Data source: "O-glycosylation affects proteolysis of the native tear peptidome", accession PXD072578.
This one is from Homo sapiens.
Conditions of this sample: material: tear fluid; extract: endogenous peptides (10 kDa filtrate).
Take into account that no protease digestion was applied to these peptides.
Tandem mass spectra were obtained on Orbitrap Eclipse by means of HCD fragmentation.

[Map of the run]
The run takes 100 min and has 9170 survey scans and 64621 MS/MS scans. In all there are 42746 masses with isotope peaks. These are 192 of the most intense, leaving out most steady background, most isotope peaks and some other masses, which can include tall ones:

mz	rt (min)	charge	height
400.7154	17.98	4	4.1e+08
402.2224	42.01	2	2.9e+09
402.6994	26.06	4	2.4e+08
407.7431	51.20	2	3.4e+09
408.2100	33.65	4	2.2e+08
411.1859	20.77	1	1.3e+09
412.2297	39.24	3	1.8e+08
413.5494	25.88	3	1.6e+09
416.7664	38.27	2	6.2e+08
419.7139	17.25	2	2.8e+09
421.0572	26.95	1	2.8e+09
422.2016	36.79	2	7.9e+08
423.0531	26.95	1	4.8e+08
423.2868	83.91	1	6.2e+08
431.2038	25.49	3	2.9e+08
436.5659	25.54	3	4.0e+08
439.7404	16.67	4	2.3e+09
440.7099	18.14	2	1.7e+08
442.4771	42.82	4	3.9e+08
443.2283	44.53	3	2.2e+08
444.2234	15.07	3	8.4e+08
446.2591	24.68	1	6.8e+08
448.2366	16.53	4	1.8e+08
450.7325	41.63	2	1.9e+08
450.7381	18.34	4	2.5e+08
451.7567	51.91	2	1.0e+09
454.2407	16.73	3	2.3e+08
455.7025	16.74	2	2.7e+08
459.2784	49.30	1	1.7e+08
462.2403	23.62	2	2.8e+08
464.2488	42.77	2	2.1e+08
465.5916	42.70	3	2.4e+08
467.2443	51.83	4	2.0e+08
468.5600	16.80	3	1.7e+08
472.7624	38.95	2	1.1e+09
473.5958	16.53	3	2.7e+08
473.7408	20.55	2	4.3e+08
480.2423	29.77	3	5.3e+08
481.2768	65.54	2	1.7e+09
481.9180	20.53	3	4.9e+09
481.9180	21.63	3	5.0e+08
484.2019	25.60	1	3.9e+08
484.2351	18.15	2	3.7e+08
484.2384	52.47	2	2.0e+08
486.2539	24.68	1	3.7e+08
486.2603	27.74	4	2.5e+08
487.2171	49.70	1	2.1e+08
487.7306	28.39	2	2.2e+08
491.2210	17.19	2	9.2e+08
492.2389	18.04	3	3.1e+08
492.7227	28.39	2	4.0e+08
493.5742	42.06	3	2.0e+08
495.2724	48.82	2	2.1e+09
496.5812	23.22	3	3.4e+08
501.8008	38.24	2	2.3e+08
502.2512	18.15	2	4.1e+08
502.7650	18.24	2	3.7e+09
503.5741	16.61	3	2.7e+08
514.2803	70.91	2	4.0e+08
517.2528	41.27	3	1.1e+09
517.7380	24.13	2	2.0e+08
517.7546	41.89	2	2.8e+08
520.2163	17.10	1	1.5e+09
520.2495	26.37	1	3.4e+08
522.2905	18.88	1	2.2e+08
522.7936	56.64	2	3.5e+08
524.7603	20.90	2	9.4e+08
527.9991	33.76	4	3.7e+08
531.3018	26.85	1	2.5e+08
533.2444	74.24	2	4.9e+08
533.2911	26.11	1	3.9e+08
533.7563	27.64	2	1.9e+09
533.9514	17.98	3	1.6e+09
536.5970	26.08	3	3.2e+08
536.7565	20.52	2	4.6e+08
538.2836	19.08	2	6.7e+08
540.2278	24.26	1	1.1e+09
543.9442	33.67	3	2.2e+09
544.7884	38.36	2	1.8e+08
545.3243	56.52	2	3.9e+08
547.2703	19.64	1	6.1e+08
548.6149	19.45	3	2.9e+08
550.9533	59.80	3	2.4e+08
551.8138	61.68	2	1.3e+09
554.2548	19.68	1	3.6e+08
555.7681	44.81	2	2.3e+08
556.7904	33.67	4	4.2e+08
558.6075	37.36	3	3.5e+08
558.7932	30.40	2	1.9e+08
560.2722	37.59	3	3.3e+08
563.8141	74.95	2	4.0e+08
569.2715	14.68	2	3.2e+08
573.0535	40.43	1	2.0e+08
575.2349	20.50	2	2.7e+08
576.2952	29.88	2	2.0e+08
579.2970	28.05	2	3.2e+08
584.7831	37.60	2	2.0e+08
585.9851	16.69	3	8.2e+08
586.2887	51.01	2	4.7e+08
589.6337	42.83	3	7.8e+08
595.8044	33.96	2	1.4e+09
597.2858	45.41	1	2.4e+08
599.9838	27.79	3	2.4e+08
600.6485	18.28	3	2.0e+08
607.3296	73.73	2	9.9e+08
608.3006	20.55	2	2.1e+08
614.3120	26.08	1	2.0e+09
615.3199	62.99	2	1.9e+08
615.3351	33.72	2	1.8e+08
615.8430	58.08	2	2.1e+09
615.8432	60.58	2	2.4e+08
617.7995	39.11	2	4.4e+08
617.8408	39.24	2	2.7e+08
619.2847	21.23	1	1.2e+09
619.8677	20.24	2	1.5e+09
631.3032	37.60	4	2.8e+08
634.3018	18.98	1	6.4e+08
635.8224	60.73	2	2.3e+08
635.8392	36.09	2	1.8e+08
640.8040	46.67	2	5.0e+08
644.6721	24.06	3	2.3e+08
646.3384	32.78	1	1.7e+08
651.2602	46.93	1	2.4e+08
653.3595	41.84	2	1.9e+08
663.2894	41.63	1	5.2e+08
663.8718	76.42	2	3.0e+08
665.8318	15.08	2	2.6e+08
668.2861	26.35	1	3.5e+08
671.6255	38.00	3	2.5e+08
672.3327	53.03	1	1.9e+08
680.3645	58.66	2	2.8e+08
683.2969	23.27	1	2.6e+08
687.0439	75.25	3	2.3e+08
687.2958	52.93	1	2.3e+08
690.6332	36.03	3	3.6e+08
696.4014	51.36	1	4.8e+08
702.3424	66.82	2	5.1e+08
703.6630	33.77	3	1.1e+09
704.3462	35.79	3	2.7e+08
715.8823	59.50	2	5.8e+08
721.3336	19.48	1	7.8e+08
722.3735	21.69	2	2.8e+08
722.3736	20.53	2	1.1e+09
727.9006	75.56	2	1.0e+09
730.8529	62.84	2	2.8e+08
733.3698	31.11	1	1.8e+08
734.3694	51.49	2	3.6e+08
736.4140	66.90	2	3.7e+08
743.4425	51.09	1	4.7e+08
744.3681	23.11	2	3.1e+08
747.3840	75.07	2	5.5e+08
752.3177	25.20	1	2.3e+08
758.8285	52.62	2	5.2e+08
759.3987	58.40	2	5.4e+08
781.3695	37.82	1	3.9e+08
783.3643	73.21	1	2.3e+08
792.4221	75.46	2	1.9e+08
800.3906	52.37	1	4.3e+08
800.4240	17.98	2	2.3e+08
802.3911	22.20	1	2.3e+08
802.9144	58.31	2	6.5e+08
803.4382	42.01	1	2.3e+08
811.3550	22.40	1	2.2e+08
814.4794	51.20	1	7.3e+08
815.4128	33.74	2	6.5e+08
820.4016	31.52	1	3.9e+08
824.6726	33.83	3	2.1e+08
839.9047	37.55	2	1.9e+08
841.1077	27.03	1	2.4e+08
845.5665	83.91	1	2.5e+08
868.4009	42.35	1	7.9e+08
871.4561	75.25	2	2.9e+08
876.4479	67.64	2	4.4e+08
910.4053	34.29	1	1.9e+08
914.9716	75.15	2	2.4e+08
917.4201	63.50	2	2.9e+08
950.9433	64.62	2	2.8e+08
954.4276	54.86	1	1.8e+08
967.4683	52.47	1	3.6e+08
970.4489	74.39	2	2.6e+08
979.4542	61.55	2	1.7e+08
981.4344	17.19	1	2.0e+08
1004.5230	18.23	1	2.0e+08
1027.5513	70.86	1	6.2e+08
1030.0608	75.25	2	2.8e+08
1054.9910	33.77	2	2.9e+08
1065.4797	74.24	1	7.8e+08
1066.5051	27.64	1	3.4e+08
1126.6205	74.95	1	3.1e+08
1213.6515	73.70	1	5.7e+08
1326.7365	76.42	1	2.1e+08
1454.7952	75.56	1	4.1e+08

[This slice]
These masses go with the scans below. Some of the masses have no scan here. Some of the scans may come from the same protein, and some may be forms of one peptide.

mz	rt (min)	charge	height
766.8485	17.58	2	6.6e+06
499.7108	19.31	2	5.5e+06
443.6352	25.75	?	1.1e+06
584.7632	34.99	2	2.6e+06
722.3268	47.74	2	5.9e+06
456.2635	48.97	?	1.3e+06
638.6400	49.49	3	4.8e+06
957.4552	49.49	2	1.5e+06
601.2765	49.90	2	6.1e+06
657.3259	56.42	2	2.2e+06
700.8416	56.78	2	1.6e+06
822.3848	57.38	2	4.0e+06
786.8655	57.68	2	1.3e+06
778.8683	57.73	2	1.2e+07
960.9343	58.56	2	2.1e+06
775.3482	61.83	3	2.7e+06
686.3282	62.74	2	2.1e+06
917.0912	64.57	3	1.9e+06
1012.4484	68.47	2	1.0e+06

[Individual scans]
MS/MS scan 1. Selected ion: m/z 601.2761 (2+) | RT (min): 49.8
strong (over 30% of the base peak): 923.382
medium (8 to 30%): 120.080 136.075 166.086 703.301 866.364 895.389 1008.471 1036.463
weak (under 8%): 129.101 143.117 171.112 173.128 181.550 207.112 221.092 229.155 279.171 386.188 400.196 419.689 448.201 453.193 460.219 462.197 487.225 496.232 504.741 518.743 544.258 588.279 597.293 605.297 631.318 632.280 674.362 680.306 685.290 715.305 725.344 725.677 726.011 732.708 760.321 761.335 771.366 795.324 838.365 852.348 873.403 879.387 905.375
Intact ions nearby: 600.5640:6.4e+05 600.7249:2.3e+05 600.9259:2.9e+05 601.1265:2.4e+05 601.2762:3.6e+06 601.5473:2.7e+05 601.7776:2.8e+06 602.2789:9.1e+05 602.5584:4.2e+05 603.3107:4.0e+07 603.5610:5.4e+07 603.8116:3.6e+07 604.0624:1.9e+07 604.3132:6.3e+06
Candidate: AGDRSTDYGIF (confident, 99%)
Identified fragments:
* 166.086 = y1
* 279.171 = y2
* 400.196 = b4
* 487.225 = b5
* 588.279 = b6
* 703.301 = b7
* 866.364 = b8
* 923.382 = b9
* 462.197 = b9^2+
* 1036.463 = b10
* 518.743 = b10^2+
* 685.290 = b7-H2O
* 905.375 = b9-H2O
* 453.193 = b9-H2O^2+
* 838.365 = a8
* 895.389 = a9
* 1008.471 = a10
* 143.117 = internal GI-CO
* 171.112 = internal GI
* 221.092 = internal YG
* 460.219 = internal DRST
* 120.080 = immonium F
* 136.075 = immonium Y

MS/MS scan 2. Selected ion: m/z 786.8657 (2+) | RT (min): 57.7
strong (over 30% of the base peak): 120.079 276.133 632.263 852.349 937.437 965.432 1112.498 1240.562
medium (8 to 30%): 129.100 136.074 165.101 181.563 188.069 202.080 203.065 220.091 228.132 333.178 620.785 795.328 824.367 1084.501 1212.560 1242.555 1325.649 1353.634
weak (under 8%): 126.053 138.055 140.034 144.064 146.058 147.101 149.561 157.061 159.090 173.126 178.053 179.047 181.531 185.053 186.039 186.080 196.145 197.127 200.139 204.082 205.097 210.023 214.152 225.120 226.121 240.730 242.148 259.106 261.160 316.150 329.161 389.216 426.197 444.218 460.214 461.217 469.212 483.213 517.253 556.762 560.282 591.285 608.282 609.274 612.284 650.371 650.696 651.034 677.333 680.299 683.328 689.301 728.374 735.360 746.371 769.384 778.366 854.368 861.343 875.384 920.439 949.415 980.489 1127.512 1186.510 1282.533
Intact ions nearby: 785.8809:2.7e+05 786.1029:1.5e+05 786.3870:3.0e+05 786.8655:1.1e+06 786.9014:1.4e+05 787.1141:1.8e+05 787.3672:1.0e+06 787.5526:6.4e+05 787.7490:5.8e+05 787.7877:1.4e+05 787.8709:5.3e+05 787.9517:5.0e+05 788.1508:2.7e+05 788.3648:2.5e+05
Candidate: GDRSTDYGIFQINS (confident, 99%)
Identified fragments:
* 220.091 = y2
* 333.178 = y3
* 329.161 = b3
* 632.263 = b6
* 795.328 = b7
* 852.349 = b8
* 965.432 = b9
* 483.213 = b9^2+
* 1112.498 = b10
* 556.762 = b10^2+
* 1240.562 = b11
* 620.785 = b11^2+
* 1353.634 = b12
* 677.333 = b12^2+
* 202.080 = y2-H2O
* 203.065 = y2-NH3
* 316.150 = y3-NH3
* 591.285 = y5-NH3
* 937.437 = a9
* 1084.501 = a10
* 1212.560 = a11
* 1325.649 = a12
* 778.366 = precursor-NH3^2+
* 261.160 = internal IF
* 276.133 = internal FQ
* 389.216 = internal IFQ
* 460.214 = internal DRST
* 120.079 = immonium F
* 136.074 = immonium Y

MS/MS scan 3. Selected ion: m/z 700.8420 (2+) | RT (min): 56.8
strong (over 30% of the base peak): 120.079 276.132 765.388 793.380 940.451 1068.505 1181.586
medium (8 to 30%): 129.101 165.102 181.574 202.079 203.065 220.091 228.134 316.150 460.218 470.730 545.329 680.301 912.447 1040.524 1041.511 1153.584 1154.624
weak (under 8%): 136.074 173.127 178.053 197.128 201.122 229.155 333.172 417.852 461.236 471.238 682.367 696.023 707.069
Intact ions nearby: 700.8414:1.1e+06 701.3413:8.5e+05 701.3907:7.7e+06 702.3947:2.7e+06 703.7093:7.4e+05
Relative to scan 2, this peptide measures about 172.05 Da lighter. Recurring here: that scan's y2 and y3. Moved by the same mass, divided by the ion's charge: that scan's b6 to 460.218 (b4 here), b8 to 680.301 (b6 here), b9 to 793.380 (b7 here), b10 to 940.451 (b8 here), b10^2+ to 470.730 (b8^2+ here).
Candidate: RSTDYGIFQINS (confident, 99%)
Identified fragments:
* 220.091 = y2
* 333.172 = y3
* 461.236 = y4
* 460.218 = b4
* 680.301 = b6
* 793.380 = b7
* 940.451 = b8
* 470.730 = b8^2+
* 1068.505 = b9
* 1181.586 = b10
* 202.079 = y2-H2O
* 203.065 = y2-NH3
* 316.150 = y3-NH3
* 765.388 = a7
* 228.134 = internal IN
* 276.132 = internal FQ
* 120.079 = immonium F
* 136.074 = immonium Y

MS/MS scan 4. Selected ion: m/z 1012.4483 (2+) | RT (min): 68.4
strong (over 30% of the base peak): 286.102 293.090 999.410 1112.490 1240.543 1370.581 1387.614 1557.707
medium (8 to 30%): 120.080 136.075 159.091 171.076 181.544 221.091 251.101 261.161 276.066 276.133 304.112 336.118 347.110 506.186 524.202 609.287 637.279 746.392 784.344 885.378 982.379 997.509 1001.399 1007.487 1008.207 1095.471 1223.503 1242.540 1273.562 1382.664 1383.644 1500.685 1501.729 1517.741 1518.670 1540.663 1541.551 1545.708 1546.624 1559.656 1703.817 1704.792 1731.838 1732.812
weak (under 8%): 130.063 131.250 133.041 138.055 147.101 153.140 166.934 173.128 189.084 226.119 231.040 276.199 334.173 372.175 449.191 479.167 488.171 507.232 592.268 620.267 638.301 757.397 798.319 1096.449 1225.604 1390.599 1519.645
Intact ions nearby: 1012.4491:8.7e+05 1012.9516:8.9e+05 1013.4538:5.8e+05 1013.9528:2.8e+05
Candidate: STDYGIFQINSRYWC[Carbamidomethyl]N (confident, 99%)
Identified fragments:
* 293.090 = y2
* 479.167 = y3
* 798.319 = y5
* 885.378 = y6
* 999.410 = y7
* 1112.490 = y8
* 1240.543 = y9
* 1387.614 = y10
* 1500.685 = y11
* 1557.707 = y12
* 189.084 = b2
* 304.112 = b3
* 524.202 = b5
* 637.279 = b6
* 784.344 = b7
* 1382.664 = b12
* 1545.708 = b13
* 1731.838 = b14
* 276.066 = y2-NH3
* 982.379 = y7-NH3
* 1095.471 = y8-NH3
* 1223.503 = y9-NH3
* 1370.581 = y10-NH3
* 1540.663 = y12-NH3
* 171.076 = b2-H2O
* 286.102 = b3-H2O
* 506.186 = b5-H2O
* 1007.487 = b9-H2O
* 609.287 = a6
* 1703.817 = a14
* 221.091 = internal YG
* 276.133 = internal FQ
* 334.173 = internal YGI
* 336.118 = internal DYG
* 120.080 = immonium F
* 133.041 = immonium C(cam)
* 136.075 = immonium Y
* 159.091 = immonium W

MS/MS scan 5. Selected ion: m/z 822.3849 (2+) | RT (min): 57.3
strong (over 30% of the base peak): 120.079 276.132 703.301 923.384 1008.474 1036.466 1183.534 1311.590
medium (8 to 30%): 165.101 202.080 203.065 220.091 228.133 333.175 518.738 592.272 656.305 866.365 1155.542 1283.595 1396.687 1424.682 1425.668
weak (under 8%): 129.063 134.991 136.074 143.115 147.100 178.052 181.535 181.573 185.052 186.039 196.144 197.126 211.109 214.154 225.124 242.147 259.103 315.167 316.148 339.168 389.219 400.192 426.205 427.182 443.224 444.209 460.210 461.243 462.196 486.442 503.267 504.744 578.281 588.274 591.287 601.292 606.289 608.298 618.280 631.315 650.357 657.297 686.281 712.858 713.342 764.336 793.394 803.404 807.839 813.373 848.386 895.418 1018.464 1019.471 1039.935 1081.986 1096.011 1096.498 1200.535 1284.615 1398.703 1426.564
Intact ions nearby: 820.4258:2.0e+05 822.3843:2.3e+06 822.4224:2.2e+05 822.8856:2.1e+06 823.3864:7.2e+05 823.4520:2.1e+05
Compared with scan 2, this peptide measures about 71.04 Da heavier. Recurring here: that scan's y2 and y3. Moved by the same mass: that scan's b3 to 400.192 (b4 here), b6 to 703.301 (b7 here), b7 to 866.365 (b8 here), b8 to 923.384 (b9 here), b9 to 1036.466 (b10 here).
Candidate: AGDRSTDYGIFQINS (confident, 99%)
Identified fragments:
* 220.091 = y2
* 333.175 = y3
* 461.243 = y4
* 608.298 = y5
* 400.192 = b4
* 588.274 = b6
* 703.301 = b7
* 866.365 = b8
* 923.384 = b9
* 462.196 = b9^2+
* 1036.466 = b10
* 518.738 = b10^2+
* 1183.534 = b11
* 592.272 = b11^2+
* 1311.590 = b12
* 656.305 = b12^2+
* 1424.682 = b13
* 202.080 = y2-H2O
* 203.065 = y2-NH3
* 315.167 = y3-H2O
* 316.148 = y3-NH3
* 443.224 = y4-H2O
* 444.209 = y4-NH3
* 591.287 = y5-NH3
* 686.281 = b7-NH3
* 1018.464 = b10-H2O
* 1008.474 = a10
* 1155.542 = a11
* 1283.595 = a12
* 1396.687 = a13
* 813.373 = precursor-H2O^2+
* 228.133 = internal IN
* 276.132 = internal FQ
* 389.219 = internal IFQ
* 120.079 = immonium F
* 136.074 = immonium Y
* 1019.471 = b10-H2O isotope

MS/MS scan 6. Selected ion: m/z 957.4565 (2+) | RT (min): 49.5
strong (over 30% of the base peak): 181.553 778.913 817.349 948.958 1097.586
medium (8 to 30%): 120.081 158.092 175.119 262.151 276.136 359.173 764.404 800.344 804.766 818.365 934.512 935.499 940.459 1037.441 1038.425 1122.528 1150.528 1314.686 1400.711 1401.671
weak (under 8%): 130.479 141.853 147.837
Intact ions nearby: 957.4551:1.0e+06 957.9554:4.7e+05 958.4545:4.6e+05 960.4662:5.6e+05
Candidate: NAGDRSTDYGIFQINSR (fairly confident, 90%)
Identified fragments:
* 175.119 = y1
* 262.151 = y2
* 764.404 = y6
* 934.512 = y8
* 1097.586 = y9
* 817.349 = b8
* 1037.441 = b10
* 1150.528 = b11
* 359.173 = y3-NH3
* 818.365 = b15-NH3^2+
* 158.092 = a2
* 1122.528 = a11
* 948.958 = precursor-NH3^2+
* 276.136 = internal FQ
* 120.081 = immonium F

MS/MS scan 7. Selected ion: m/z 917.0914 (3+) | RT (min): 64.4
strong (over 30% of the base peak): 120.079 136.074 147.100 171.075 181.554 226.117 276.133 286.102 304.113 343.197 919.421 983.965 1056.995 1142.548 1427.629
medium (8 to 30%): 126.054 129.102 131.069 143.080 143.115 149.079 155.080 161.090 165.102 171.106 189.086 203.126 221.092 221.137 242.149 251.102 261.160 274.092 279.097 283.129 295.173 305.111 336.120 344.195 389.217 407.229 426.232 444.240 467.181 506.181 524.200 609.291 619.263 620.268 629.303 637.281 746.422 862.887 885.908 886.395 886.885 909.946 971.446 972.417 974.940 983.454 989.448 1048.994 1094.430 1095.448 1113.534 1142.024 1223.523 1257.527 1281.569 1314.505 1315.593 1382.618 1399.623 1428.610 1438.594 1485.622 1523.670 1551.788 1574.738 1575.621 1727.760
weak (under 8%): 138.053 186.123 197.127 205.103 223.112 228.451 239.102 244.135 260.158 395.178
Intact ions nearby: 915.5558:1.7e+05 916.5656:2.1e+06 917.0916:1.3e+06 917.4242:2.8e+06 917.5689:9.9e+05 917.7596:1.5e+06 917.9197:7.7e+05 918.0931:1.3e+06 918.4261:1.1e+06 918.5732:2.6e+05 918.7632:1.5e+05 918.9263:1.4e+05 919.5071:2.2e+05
Against scan 4, the neutral mass is about 725.37 Da heavier. The peaks in common include scan 4's b2, b3, b5 and b6.
Candidate: STDYGIFQINSRYWC[Carbamidomethyl]NDGKTPGAV (fairly confident, 90%)
Identified fragments:
* 343.197 = y4
* 444.240 = y5
* 862.887 = y15^2+
* 919.421 = y16^2+
* 983.454 = y17^2+
* 1056.995 = y18^2+
* 1113.534 = y19^2+
* 189.086 = b2
* 304.113 = b3
* 467.181 = b4
* 524.200 = b5
* 637.281 = b6
* 426.232 = y5-H2O
* 974.940 = y17-NH3^2+
* 171.075 = b2-H2O
* 286.102 = b3-H2O
* 506.181 = b5-H2O
* 619.263 = b6-H2O
* 161.090 = a2
* 226.117 = internal PGA
* 336.120 = internal DYG
* 389.217 = internal IFQ
* 120.079 = immonium F
* 136.074 = immonium Y

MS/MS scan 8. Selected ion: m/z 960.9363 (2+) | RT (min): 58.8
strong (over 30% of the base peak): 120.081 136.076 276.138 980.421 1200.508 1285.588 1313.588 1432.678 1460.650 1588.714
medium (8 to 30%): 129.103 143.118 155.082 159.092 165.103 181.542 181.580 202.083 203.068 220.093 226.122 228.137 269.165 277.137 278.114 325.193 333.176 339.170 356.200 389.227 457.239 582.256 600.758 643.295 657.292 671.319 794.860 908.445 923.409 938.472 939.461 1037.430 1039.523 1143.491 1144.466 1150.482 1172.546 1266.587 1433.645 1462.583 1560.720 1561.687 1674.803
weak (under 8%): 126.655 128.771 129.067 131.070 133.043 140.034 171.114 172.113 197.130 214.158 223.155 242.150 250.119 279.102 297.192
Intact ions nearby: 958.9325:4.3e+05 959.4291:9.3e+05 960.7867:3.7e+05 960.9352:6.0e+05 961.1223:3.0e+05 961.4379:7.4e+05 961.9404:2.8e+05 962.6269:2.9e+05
Relative to scan 5, this peptide measures about 277.10 Da heavier. The peaks in common include that scan's y2 and y3. Moved by the same mass, divided by the ion's charge: that scan's b7 to 980.421 (b9 here), b8 to 1143.491 (b10 here), b9 to 1200.508 (b11 here), b9^2+ to 600.758 (b11^2+ here), b10 to 1313.588 (b12 here).
Candidate: YNAGDRSTDYGIFQINS (confident, 99%)
Identified fragments:
* 220.093 = y2
* 333.176 = y3
* 278.114 = b2
* 980.421 = b9
* 1143.491 = b10
* 1200.508 = b11
* 600.758 = b11^2+
* 1313.588 = b12
* 657.292 = b12^2+
* 1460.650 = b13
* 1588.714 = b14
* 794.860 = b14^2+
* 202.083 = y2-H2O
* 203.068 = y2-NH3
* 250.119 = a2
* 1285.588 = a12
* 1560.720 = a14
* 129.067 = internal AG
* 143.118 = internal GI-CO
* 171.114 = internal GI
* 214.158 = internal QI-CO
* 228.137 = internal IN
* 242.150 = internal QI
* 276.138 = internal FQ
* 120.081 = immonium F
* 136.076 = immonium Y

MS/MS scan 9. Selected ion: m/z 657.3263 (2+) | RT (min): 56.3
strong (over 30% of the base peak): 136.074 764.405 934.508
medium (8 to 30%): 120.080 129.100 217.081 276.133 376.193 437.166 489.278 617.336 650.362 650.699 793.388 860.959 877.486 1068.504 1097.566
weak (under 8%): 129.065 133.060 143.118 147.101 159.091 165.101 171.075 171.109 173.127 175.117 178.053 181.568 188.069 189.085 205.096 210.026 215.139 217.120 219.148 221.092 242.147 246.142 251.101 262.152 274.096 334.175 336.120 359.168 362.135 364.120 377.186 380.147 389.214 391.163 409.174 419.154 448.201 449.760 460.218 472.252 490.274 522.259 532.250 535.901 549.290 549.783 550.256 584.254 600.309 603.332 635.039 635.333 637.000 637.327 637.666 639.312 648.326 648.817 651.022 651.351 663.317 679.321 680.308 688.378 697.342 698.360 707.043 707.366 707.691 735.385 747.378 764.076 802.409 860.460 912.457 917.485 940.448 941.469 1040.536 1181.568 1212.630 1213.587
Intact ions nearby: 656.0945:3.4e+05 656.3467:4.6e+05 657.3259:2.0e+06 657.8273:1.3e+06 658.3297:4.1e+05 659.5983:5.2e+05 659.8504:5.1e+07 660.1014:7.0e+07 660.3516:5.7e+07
Relative to scan 6, this peptide measures about 600.26 Da lighter. The peaks in common include scan 6's y1, y2, y6, y8 and y9. Moved by the same mass: scan 6's b11 to 550.256 (b5 here).
Candidate: TDYGIFQINSR (confident, 99%)
Identified fragments:
* 175.117 = y1
* 262.152 = y2
* 376.193 = y3
* 489.278 = y4
* 617.336 = y5
* 764.405 = y6
* 877.486 = y7
* 934.508 = y8
* 1097.566 = y9
* 549.290 = y9^2+
* 217.081 = b2
* 380.147 = b3
* 437.166 = b4
* 550.256 = b5
* 359.168 = y3-NH3
* 472.252 = y4-NH3
* 600.309 = y5-NH3
* 747.378 = y6-NH3
* 860.460 = y7-NH3
* 917.485 = y8-NH3
* 362.135 = b3-H2O
* 419.154 = b4-H2O
* 189.085 = a2
* 409.174 = a4
* 522.259 = a5
* 648.326 = precursor-H2O^2+
* 648.817 = precursor-NH3^2+
* 221.092 = internal YG
* 276.133 = internal FQ
* 334.175 = internal YGI
* 336.120 = internal DYG
* 120.080 = immonium F
* 136.074 = immonium Y

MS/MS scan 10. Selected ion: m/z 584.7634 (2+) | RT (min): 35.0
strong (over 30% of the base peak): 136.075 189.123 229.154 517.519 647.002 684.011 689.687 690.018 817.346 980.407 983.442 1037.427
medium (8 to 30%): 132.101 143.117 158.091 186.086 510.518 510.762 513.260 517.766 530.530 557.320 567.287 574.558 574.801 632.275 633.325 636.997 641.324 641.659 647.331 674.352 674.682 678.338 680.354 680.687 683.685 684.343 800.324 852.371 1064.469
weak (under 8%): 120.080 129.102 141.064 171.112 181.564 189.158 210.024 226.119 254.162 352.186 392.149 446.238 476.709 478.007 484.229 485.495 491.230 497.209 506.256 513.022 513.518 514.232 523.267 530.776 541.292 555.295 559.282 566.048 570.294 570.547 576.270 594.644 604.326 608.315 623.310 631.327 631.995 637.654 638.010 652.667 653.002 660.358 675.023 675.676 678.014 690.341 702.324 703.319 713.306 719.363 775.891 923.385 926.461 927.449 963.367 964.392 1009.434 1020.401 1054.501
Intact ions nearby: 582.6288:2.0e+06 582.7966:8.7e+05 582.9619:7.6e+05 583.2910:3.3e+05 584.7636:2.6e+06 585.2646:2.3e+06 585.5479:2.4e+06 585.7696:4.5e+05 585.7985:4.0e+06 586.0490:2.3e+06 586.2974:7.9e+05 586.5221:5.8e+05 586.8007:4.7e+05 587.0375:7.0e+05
Compared with scan 6, this peptide measures about 745.39 Da lighter. The peaks in common include that scan's b8 and b10. Moved by the same mass: that scan's y8 to 189.123 (y2 here).
Candidate: NAGDRSTDYGI (confident, 99%)
Identified fragments:
* 132.101 = y1
* 189.123 = y2
* 352.186 = y3
* 983.442 = y9
* 1054.501 = y10
* 186.086 = b2
* 514.232 = b5
* 702.324 = b7
* 817.346 = b8
* 980.407 = b9
* 1037.427 = b10
* 171.112 = y2-H2O
* 497.209 = b5-NH3
* 800.324 = b8-NH3
* 963.367 = b9-NH3
* 1020.401 = b10-NH3
* 158.091 = a2
* 1009.434 = a10
* 136.075 = immonium Y

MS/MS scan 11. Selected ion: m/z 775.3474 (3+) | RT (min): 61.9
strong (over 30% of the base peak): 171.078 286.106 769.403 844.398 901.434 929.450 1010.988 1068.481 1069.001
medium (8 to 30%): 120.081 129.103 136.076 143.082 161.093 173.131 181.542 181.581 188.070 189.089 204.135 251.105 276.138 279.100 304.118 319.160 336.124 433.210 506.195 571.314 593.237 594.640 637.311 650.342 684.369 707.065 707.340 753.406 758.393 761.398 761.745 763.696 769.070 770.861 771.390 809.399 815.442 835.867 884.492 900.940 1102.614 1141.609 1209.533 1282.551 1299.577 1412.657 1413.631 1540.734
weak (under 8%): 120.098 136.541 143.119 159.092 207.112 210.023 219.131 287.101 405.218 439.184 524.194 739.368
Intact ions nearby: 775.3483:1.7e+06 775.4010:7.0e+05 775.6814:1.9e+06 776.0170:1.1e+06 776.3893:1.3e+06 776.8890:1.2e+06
Relative to scan 4, this peptide measures about 300.14 Da heavier. Recurring here: that scan's b2 and b3. Shifted by that mass: scan 4's y2 to 593.237 (y5 here), y7 to 1299.577 (y10 here), y8 to 1412.657 (y11 here).
Candidate: STDYGIFQINSRYWC[Carbamidomethyl]NDGK (confident, 99%)
Identified fragments:
* 204.135 = y2
* 319.160 = y3
* 433.210 = y4
* 593.237 = y5
* 1299.577 = y10
* 1412.657 = y11
* 1540.734 = y12
* 770.861 = y12^2+
* 844.398 = y13^2+
* 900.940 = y14^2+
* 929.450 = y15^2+
* 1010.988 = y16^2+
* 1068.481 = y17^2+
* 189.089 = b2
* 304.118 = b3
* 129.103 = y1-H2O
* 1282.551 = y10-NH3
* 835.867 = y13-NH3^2+
* 171.078 = b2-H2O
* 286.106 = b3-H2O
* 506.195 = b5-H2O
* 161.093 = a2
* 251.105 = internal DY-CO
* 276.138 = internal FQ
* 279.100 = internal DY
* 287.101 = internal NDG
* 336.124 = internal DYG
* 120.081 = immonium F
* 136.076 = immonium Y
* 159.092 = immonium W
* 901.434 = y14^2+ isotope

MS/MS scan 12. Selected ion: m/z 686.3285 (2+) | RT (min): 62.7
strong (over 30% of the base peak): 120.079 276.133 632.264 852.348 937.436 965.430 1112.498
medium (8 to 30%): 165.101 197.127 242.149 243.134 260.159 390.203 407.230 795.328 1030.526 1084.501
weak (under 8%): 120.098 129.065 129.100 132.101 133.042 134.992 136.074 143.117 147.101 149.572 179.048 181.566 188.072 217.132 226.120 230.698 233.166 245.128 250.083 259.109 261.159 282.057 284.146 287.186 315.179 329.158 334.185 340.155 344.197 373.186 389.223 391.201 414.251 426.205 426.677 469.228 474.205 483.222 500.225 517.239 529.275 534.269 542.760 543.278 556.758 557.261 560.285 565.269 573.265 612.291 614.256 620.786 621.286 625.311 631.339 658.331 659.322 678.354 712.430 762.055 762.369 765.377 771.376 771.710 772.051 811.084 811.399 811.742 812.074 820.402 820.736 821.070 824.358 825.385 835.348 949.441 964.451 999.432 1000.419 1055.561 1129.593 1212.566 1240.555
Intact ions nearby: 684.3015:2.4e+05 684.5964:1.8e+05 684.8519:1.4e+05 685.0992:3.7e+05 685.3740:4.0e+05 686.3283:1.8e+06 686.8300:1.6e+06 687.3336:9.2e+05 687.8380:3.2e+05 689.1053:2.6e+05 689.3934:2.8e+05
Compared with scan 2, the neutral mass is about 201.07 Da lighter. Shared peaks include scan 2's b7, b8, b9, b9^2+, b10, b10^2+, b11 and b11^2+. Moved by the same mass: that scan's y3 to 132.101 (y1 here).
Candidate: GDRSTDYGIFQI (confident, 99%)
Identified fragments:
* 132.101 = y1
* 260.159 = y2
* 407.230 = y3
* 329.158 = b3
* 517.239 = b5
* 632.264 = b6
* 795.328 = b7
* 852.348 = b8
* 426.677 = b8^2+
* 965.430 = b9
* 483.222 = b9^2+
* 1112.498 = b10
* 556.758 = b10^2+
* 1240.555 = b11
* 620.786 = b11^2+
* 242.149 = y2-H2O
* 243.134 = y2-NH3
* 390.203 = y3-NH3
* 614.256 = b6-H2O
* 474.205 = b9-H2O^2+
* 824.358 = a8
* 937.436 = a9
* 1084.501 = a10
* 1212.566 = a11
* 233.166 = internal IF-CO
* 261.159 = internal IF
* 276.133 = internal FQ
* 120.079 = immonium F
* 136.074 = immonium Y
* 557.261 = b10^2+ isotope
* 621.286 = b11^2+ isotope

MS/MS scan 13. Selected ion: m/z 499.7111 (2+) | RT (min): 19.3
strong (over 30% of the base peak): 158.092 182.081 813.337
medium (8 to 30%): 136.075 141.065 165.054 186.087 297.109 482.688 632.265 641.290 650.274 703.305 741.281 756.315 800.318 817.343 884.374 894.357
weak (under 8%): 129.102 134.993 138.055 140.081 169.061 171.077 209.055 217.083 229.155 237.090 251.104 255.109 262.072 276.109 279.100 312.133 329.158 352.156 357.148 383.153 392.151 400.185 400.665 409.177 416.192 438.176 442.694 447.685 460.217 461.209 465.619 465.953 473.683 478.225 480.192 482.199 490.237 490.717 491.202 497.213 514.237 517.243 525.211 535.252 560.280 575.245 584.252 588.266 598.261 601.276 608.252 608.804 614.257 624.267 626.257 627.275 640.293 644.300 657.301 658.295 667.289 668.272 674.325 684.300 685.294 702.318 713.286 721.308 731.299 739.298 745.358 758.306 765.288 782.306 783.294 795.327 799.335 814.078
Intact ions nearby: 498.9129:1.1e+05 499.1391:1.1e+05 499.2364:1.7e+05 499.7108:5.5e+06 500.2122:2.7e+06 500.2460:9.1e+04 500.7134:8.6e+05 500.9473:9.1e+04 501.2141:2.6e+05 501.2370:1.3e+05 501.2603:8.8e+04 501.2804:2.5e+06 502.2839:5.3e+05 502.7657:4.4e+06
Relative to scan 10, the neutral mass is about 170.10 Da lighter. Recurring here: scan 10's b2, b5, b7 and b8. Shifted by that mass: that scan's y3 to 182.081 (y1 here), y9 to 813.337 (y7 here).
Candidate: NAGDRSTDY (confident, 99%)
Identified fragments:
* 182.081 = y1
* 297.109 = y2
* 641.290 = y5
* 756.315 = y6
* 813.337 = y7
* 884.374 = y8
* 442.694 = y8^2+
* 186.087 = b2
* 514.237 = b5
* 601.276 = b6
* 702.318 = b7
* 817.343 = b8
* 409.177 = b8^2+
* 279.100 = y2-H2O
* 624.267 = y5-NH3
* 739.298 = y6-NH3
* 795.327 = y7-H2O
* 169.061 = b2-NH3
* 497.213 = b5-NH3
* 684.300 = b7-H2O
* 685.294 = b7-NH3
* 799.335 = b8-H2O
* 800.318 = b8-NH3
* 400.665 = b8-NH3^2+
* 158.092 = a2
* 674.325 = a7
* 491.202 = precursor-NH3^2+
* 217.083 = internal TD
* 329.158 = internal GDR
* 416.192 = internal GDRS
* 460.217 = internal DRST
* 136.075 = immonium Y

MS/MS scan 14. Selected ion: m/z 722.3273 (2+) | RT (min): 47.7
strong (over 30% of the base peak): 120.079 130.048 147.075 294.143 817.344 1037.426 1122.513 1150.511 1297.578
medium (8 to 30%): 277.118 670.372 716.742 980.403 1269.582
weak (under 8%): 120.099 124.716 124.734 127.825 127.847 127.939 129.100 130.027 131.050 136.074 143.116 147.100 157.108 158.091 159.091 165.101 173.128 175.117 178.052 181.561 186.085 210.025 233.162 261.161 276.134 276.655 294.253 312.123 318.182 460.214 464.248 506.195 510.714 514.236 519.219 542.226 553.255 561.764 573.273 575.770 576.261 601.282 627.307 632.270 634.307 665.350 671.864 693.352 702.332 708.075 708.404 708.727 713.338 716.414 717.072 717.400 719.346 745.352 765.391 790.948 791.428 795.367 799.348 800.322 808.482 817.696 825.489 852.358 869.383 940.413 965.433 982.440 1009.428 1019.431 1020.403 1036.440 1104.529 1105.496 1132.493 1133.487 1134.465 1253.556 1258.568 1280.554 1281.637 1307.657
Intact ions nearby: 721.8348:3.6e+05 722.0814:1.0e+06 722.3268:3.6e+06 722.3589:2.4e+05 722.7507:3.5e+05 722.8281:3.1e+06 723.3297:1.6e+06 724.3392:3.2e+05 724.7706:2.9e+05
Against scan 10, this peptide measures about 275.13 Da heavier. Shared peaks include scan 10's b2, b5, b8, b9 and b10. Moved by the same mass: that scan's y2 to 464.248 (y4 here), y3 to 627.307 (y5 here), y9 to 1258.568 (y11 here).
Candidate: NAGDRSTDYGIFQ (confident, 99%)
Identified fragments:
* 147.075 = y1
* 294.143 = y2
* 464.248 = y4
* 627.307 = y5
* 601.282 = y10^2+
* 1258.568 = y11
* 186.085 = b2
* 514.236 = b5
* 817.344 = b8
* 980.403 = b9
* 1037.426 = b10
* 519.219 = b10^2+
* 1150.511 = b11
* 575.770 = b11^2+
* 1297.578 = b12
* 130.048 = y1-NH3
* 276.134 = y2-H2O
* 277.118 = y2-NH3
* 800.322 = b8-NH3
* 1019.431 = b10-H2O
* 1020.403 = b10-NH3
* 510.714 = b10-NH3^2+
* 1132.493 = b11-H2O
* 1133.487 = b11-NH3
* 1280.554 = b12-NH3
* 158.091 = a2
* 1009.428 = a10
* 1122.513 = a11
* 1269.582 = a12
* 233.162 = internal IF-CO
* 261.161 = internal IF
* 318.182 = internal GIF
* 460.214 = internal DRST
* 120.079 = immonium F
* 136.074 = immonium Y
* 131.050 = y1-NH3 isotope

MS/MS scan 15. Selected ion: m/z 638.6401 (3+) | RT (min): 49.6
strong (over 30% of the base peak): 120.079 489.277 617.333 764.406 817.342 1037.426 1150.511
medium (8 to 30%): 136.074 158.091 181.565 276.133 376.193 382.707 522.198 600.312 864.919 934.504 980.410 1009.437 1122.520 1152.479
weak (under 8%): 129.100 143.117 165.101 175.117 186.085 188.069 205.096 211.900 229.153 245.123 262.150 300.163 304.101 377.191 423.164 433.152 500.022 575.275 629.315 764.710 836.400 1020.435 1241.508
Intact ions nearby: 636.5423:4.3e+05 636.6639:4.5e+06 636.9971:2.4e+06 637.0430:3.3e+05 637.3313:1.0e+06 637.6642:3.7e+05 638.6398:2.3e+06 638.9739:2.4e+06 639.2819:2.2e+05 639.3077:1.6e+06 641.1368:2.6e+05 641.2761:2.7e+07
The same neutral mass as scan 6, at another charge and at about the same time. Recurring here: scan 6's b8, b10, b11, y1, y2, y6 and y8.
Candidate: NAGDRSTDYGIFQINSR (confident, 99%)
Identified fragments:
* 175.117 = y1
* 262.150 = y2
* 376.193 = y3
* 489.277 = y4
* 617.333 = y5
* 764.406 = y6
* 382.707 = y6^2+
* 934.504 = y8
* 836.400 = y14^2+
* 864.919 = y15^2+
* 186.085 = b2
* 817.342 = b8
* 980.410 = b9
* 1037.426 = b10
* 1150.511 = b11
* 245.123 = y2-NH3
* 600.312 = y5-NH3
* 300.163 = y5-H2O^2+
* 158.091 = a2
* 1009.437 = a10
* 1122.520 = a11
* 276.133 = internal FQ
* 120.079 = immonium F
* 136.074 = immonium Y

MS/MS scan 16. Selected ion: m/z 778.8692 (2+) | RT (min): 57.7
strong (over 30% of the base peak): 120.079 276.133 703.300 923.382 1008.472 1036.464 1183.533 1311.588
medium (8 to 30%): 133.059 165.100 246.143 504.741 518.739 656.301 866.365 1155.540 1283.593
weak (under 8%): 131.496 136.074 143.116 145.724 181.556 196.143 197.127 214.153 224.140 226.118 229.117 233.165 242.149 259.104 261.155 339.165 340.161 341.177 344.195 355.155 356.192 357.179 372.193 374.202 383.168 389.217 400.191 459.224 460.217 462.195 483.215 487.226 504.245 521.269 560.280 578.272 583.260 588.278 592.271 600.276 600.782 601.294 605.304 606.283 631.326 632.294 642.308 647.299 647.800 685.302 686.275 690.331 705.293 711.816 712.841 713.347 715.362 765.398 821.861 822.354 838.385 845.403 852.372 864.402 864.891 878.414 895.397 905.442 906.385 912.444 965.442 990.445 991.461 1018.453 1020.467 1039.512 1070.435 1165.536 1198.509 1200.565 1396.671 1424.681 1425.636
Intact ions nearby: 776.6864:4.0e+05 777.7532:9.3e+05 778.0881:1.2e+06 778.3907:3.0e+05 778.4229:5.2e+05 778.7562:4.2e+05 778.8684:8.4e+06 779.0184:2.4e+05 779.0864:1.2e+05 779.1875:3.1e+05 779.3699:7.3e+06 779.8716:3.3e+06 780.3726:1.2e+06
Relative to scan 5, this peptide measures about 87.03 Da lighter. The peaks in common include scan 5's b9^2+, b10, b10^2+, b11, b11^2+, b12, b12^2+ and b13. Shifted by that mass: scan 5's y2 to 133.059 (y1 here), y3 to 246.143 (y2 here), y4 to 374.202 (y3 here), y5 to 521.269 (y4 here).
Candidate: AGDRSTDYGIFQIN (confident, 99%)
Identified fragments:
* 133.059 = y1
* 246.143 = y2
* 374.202 = y3
* 521.269 = y4
* 400.191 = b4
* 487.226 = b5
* 588.278 = b6
* 703.300 = b7
* 866.365 = b8
* 923.382 = b9
* 462.195 = b9^2+
* 1036.464 = b10
* 518.739 = b10^2+
* 1183.533 = b11
* 592.271 = b11^2+
* 1311.588 = b12
* 656.301 = b12^2+
* 1424.681 = b13
* 712.841 = b13^2+
* 229.117 = y2-NH3
* 356.192 = y3-H2O
* 357.179 = y3-NH3
* 504.245 = y4-NH3
* 383.168 = b4-NH3
* 686.275 = b7-NH3
* 1018.453 = b10-H2O
* 1165.536 = b11-H2O
* 583.260 = b11-H2O^2+
* 647.299 = b12-H2O^2+
* 560.280 = a6
* 1008.472 = a10
* 1155.540 = a11
* 1283.593 = a12
* 214.153 = internal QI-CO
* 242.149 = internal QI
* 276.133 = internal FQ
* 389.217 = internal IFQ
* 120.079 = immonium F
* 136.074 = immonium Y
* 647.800 = b12-H2O^2+ isotope
* 713.347 = b13^2+ isotope

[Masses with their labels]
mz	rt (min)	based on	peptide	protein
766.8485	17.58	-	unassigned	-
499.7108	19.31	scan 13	NAGDRSTDY	LYZ
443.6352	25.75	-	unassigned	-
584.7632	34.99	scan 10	NAGDRSTDYGI	LYZ
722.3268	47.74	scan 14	NAGDRSTDYGIFQ	LYZ
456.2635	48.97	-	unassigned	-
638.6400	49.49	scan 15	NAGDRSTDYGIFQINSR	LYZ
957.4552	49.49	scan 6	NAGDRSTDYGIFQINSR	LYZ
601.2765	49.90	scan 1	AGDRSTDYGIF	LYZ
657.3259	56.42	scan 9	TDYGIFQINSR	LYZ
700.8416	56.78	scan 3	RSTDYGIFQINS	LYZ
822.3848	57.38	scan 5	AGDRSTDYGIFQINS	LYZ
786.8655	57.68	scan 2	GDRSTDYGIFQINS	LYZ
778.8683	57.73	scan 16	AGDRSTDYGIFQIN	LYZ
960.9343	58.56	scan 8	YNAGDRSTDYGIFQINS	LYZ
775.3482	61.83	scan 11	STDYGIFQINSRYWC[Carbamidomethyl]NDGK	LYZ
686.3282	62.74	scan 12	GDRSTDYGIFQI	LYZ
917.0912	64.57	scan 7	STDYGIFQINSRYWC[Carbamidomethyl]NDGKTPGAV	LYZ
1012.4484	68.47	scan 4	STDYGIFQINSRYWC[Carbamidomethyl]N	LYZ

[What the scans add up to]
- Scans 1, 2, 3, 4, 5, 6, 7, 8, 9, 10, 11, 12, 13, 14, 15 and 16: 15 peptides of Lysozyme C (LYZ, P61626). These scans cover residues 63-92 of its 148 residues.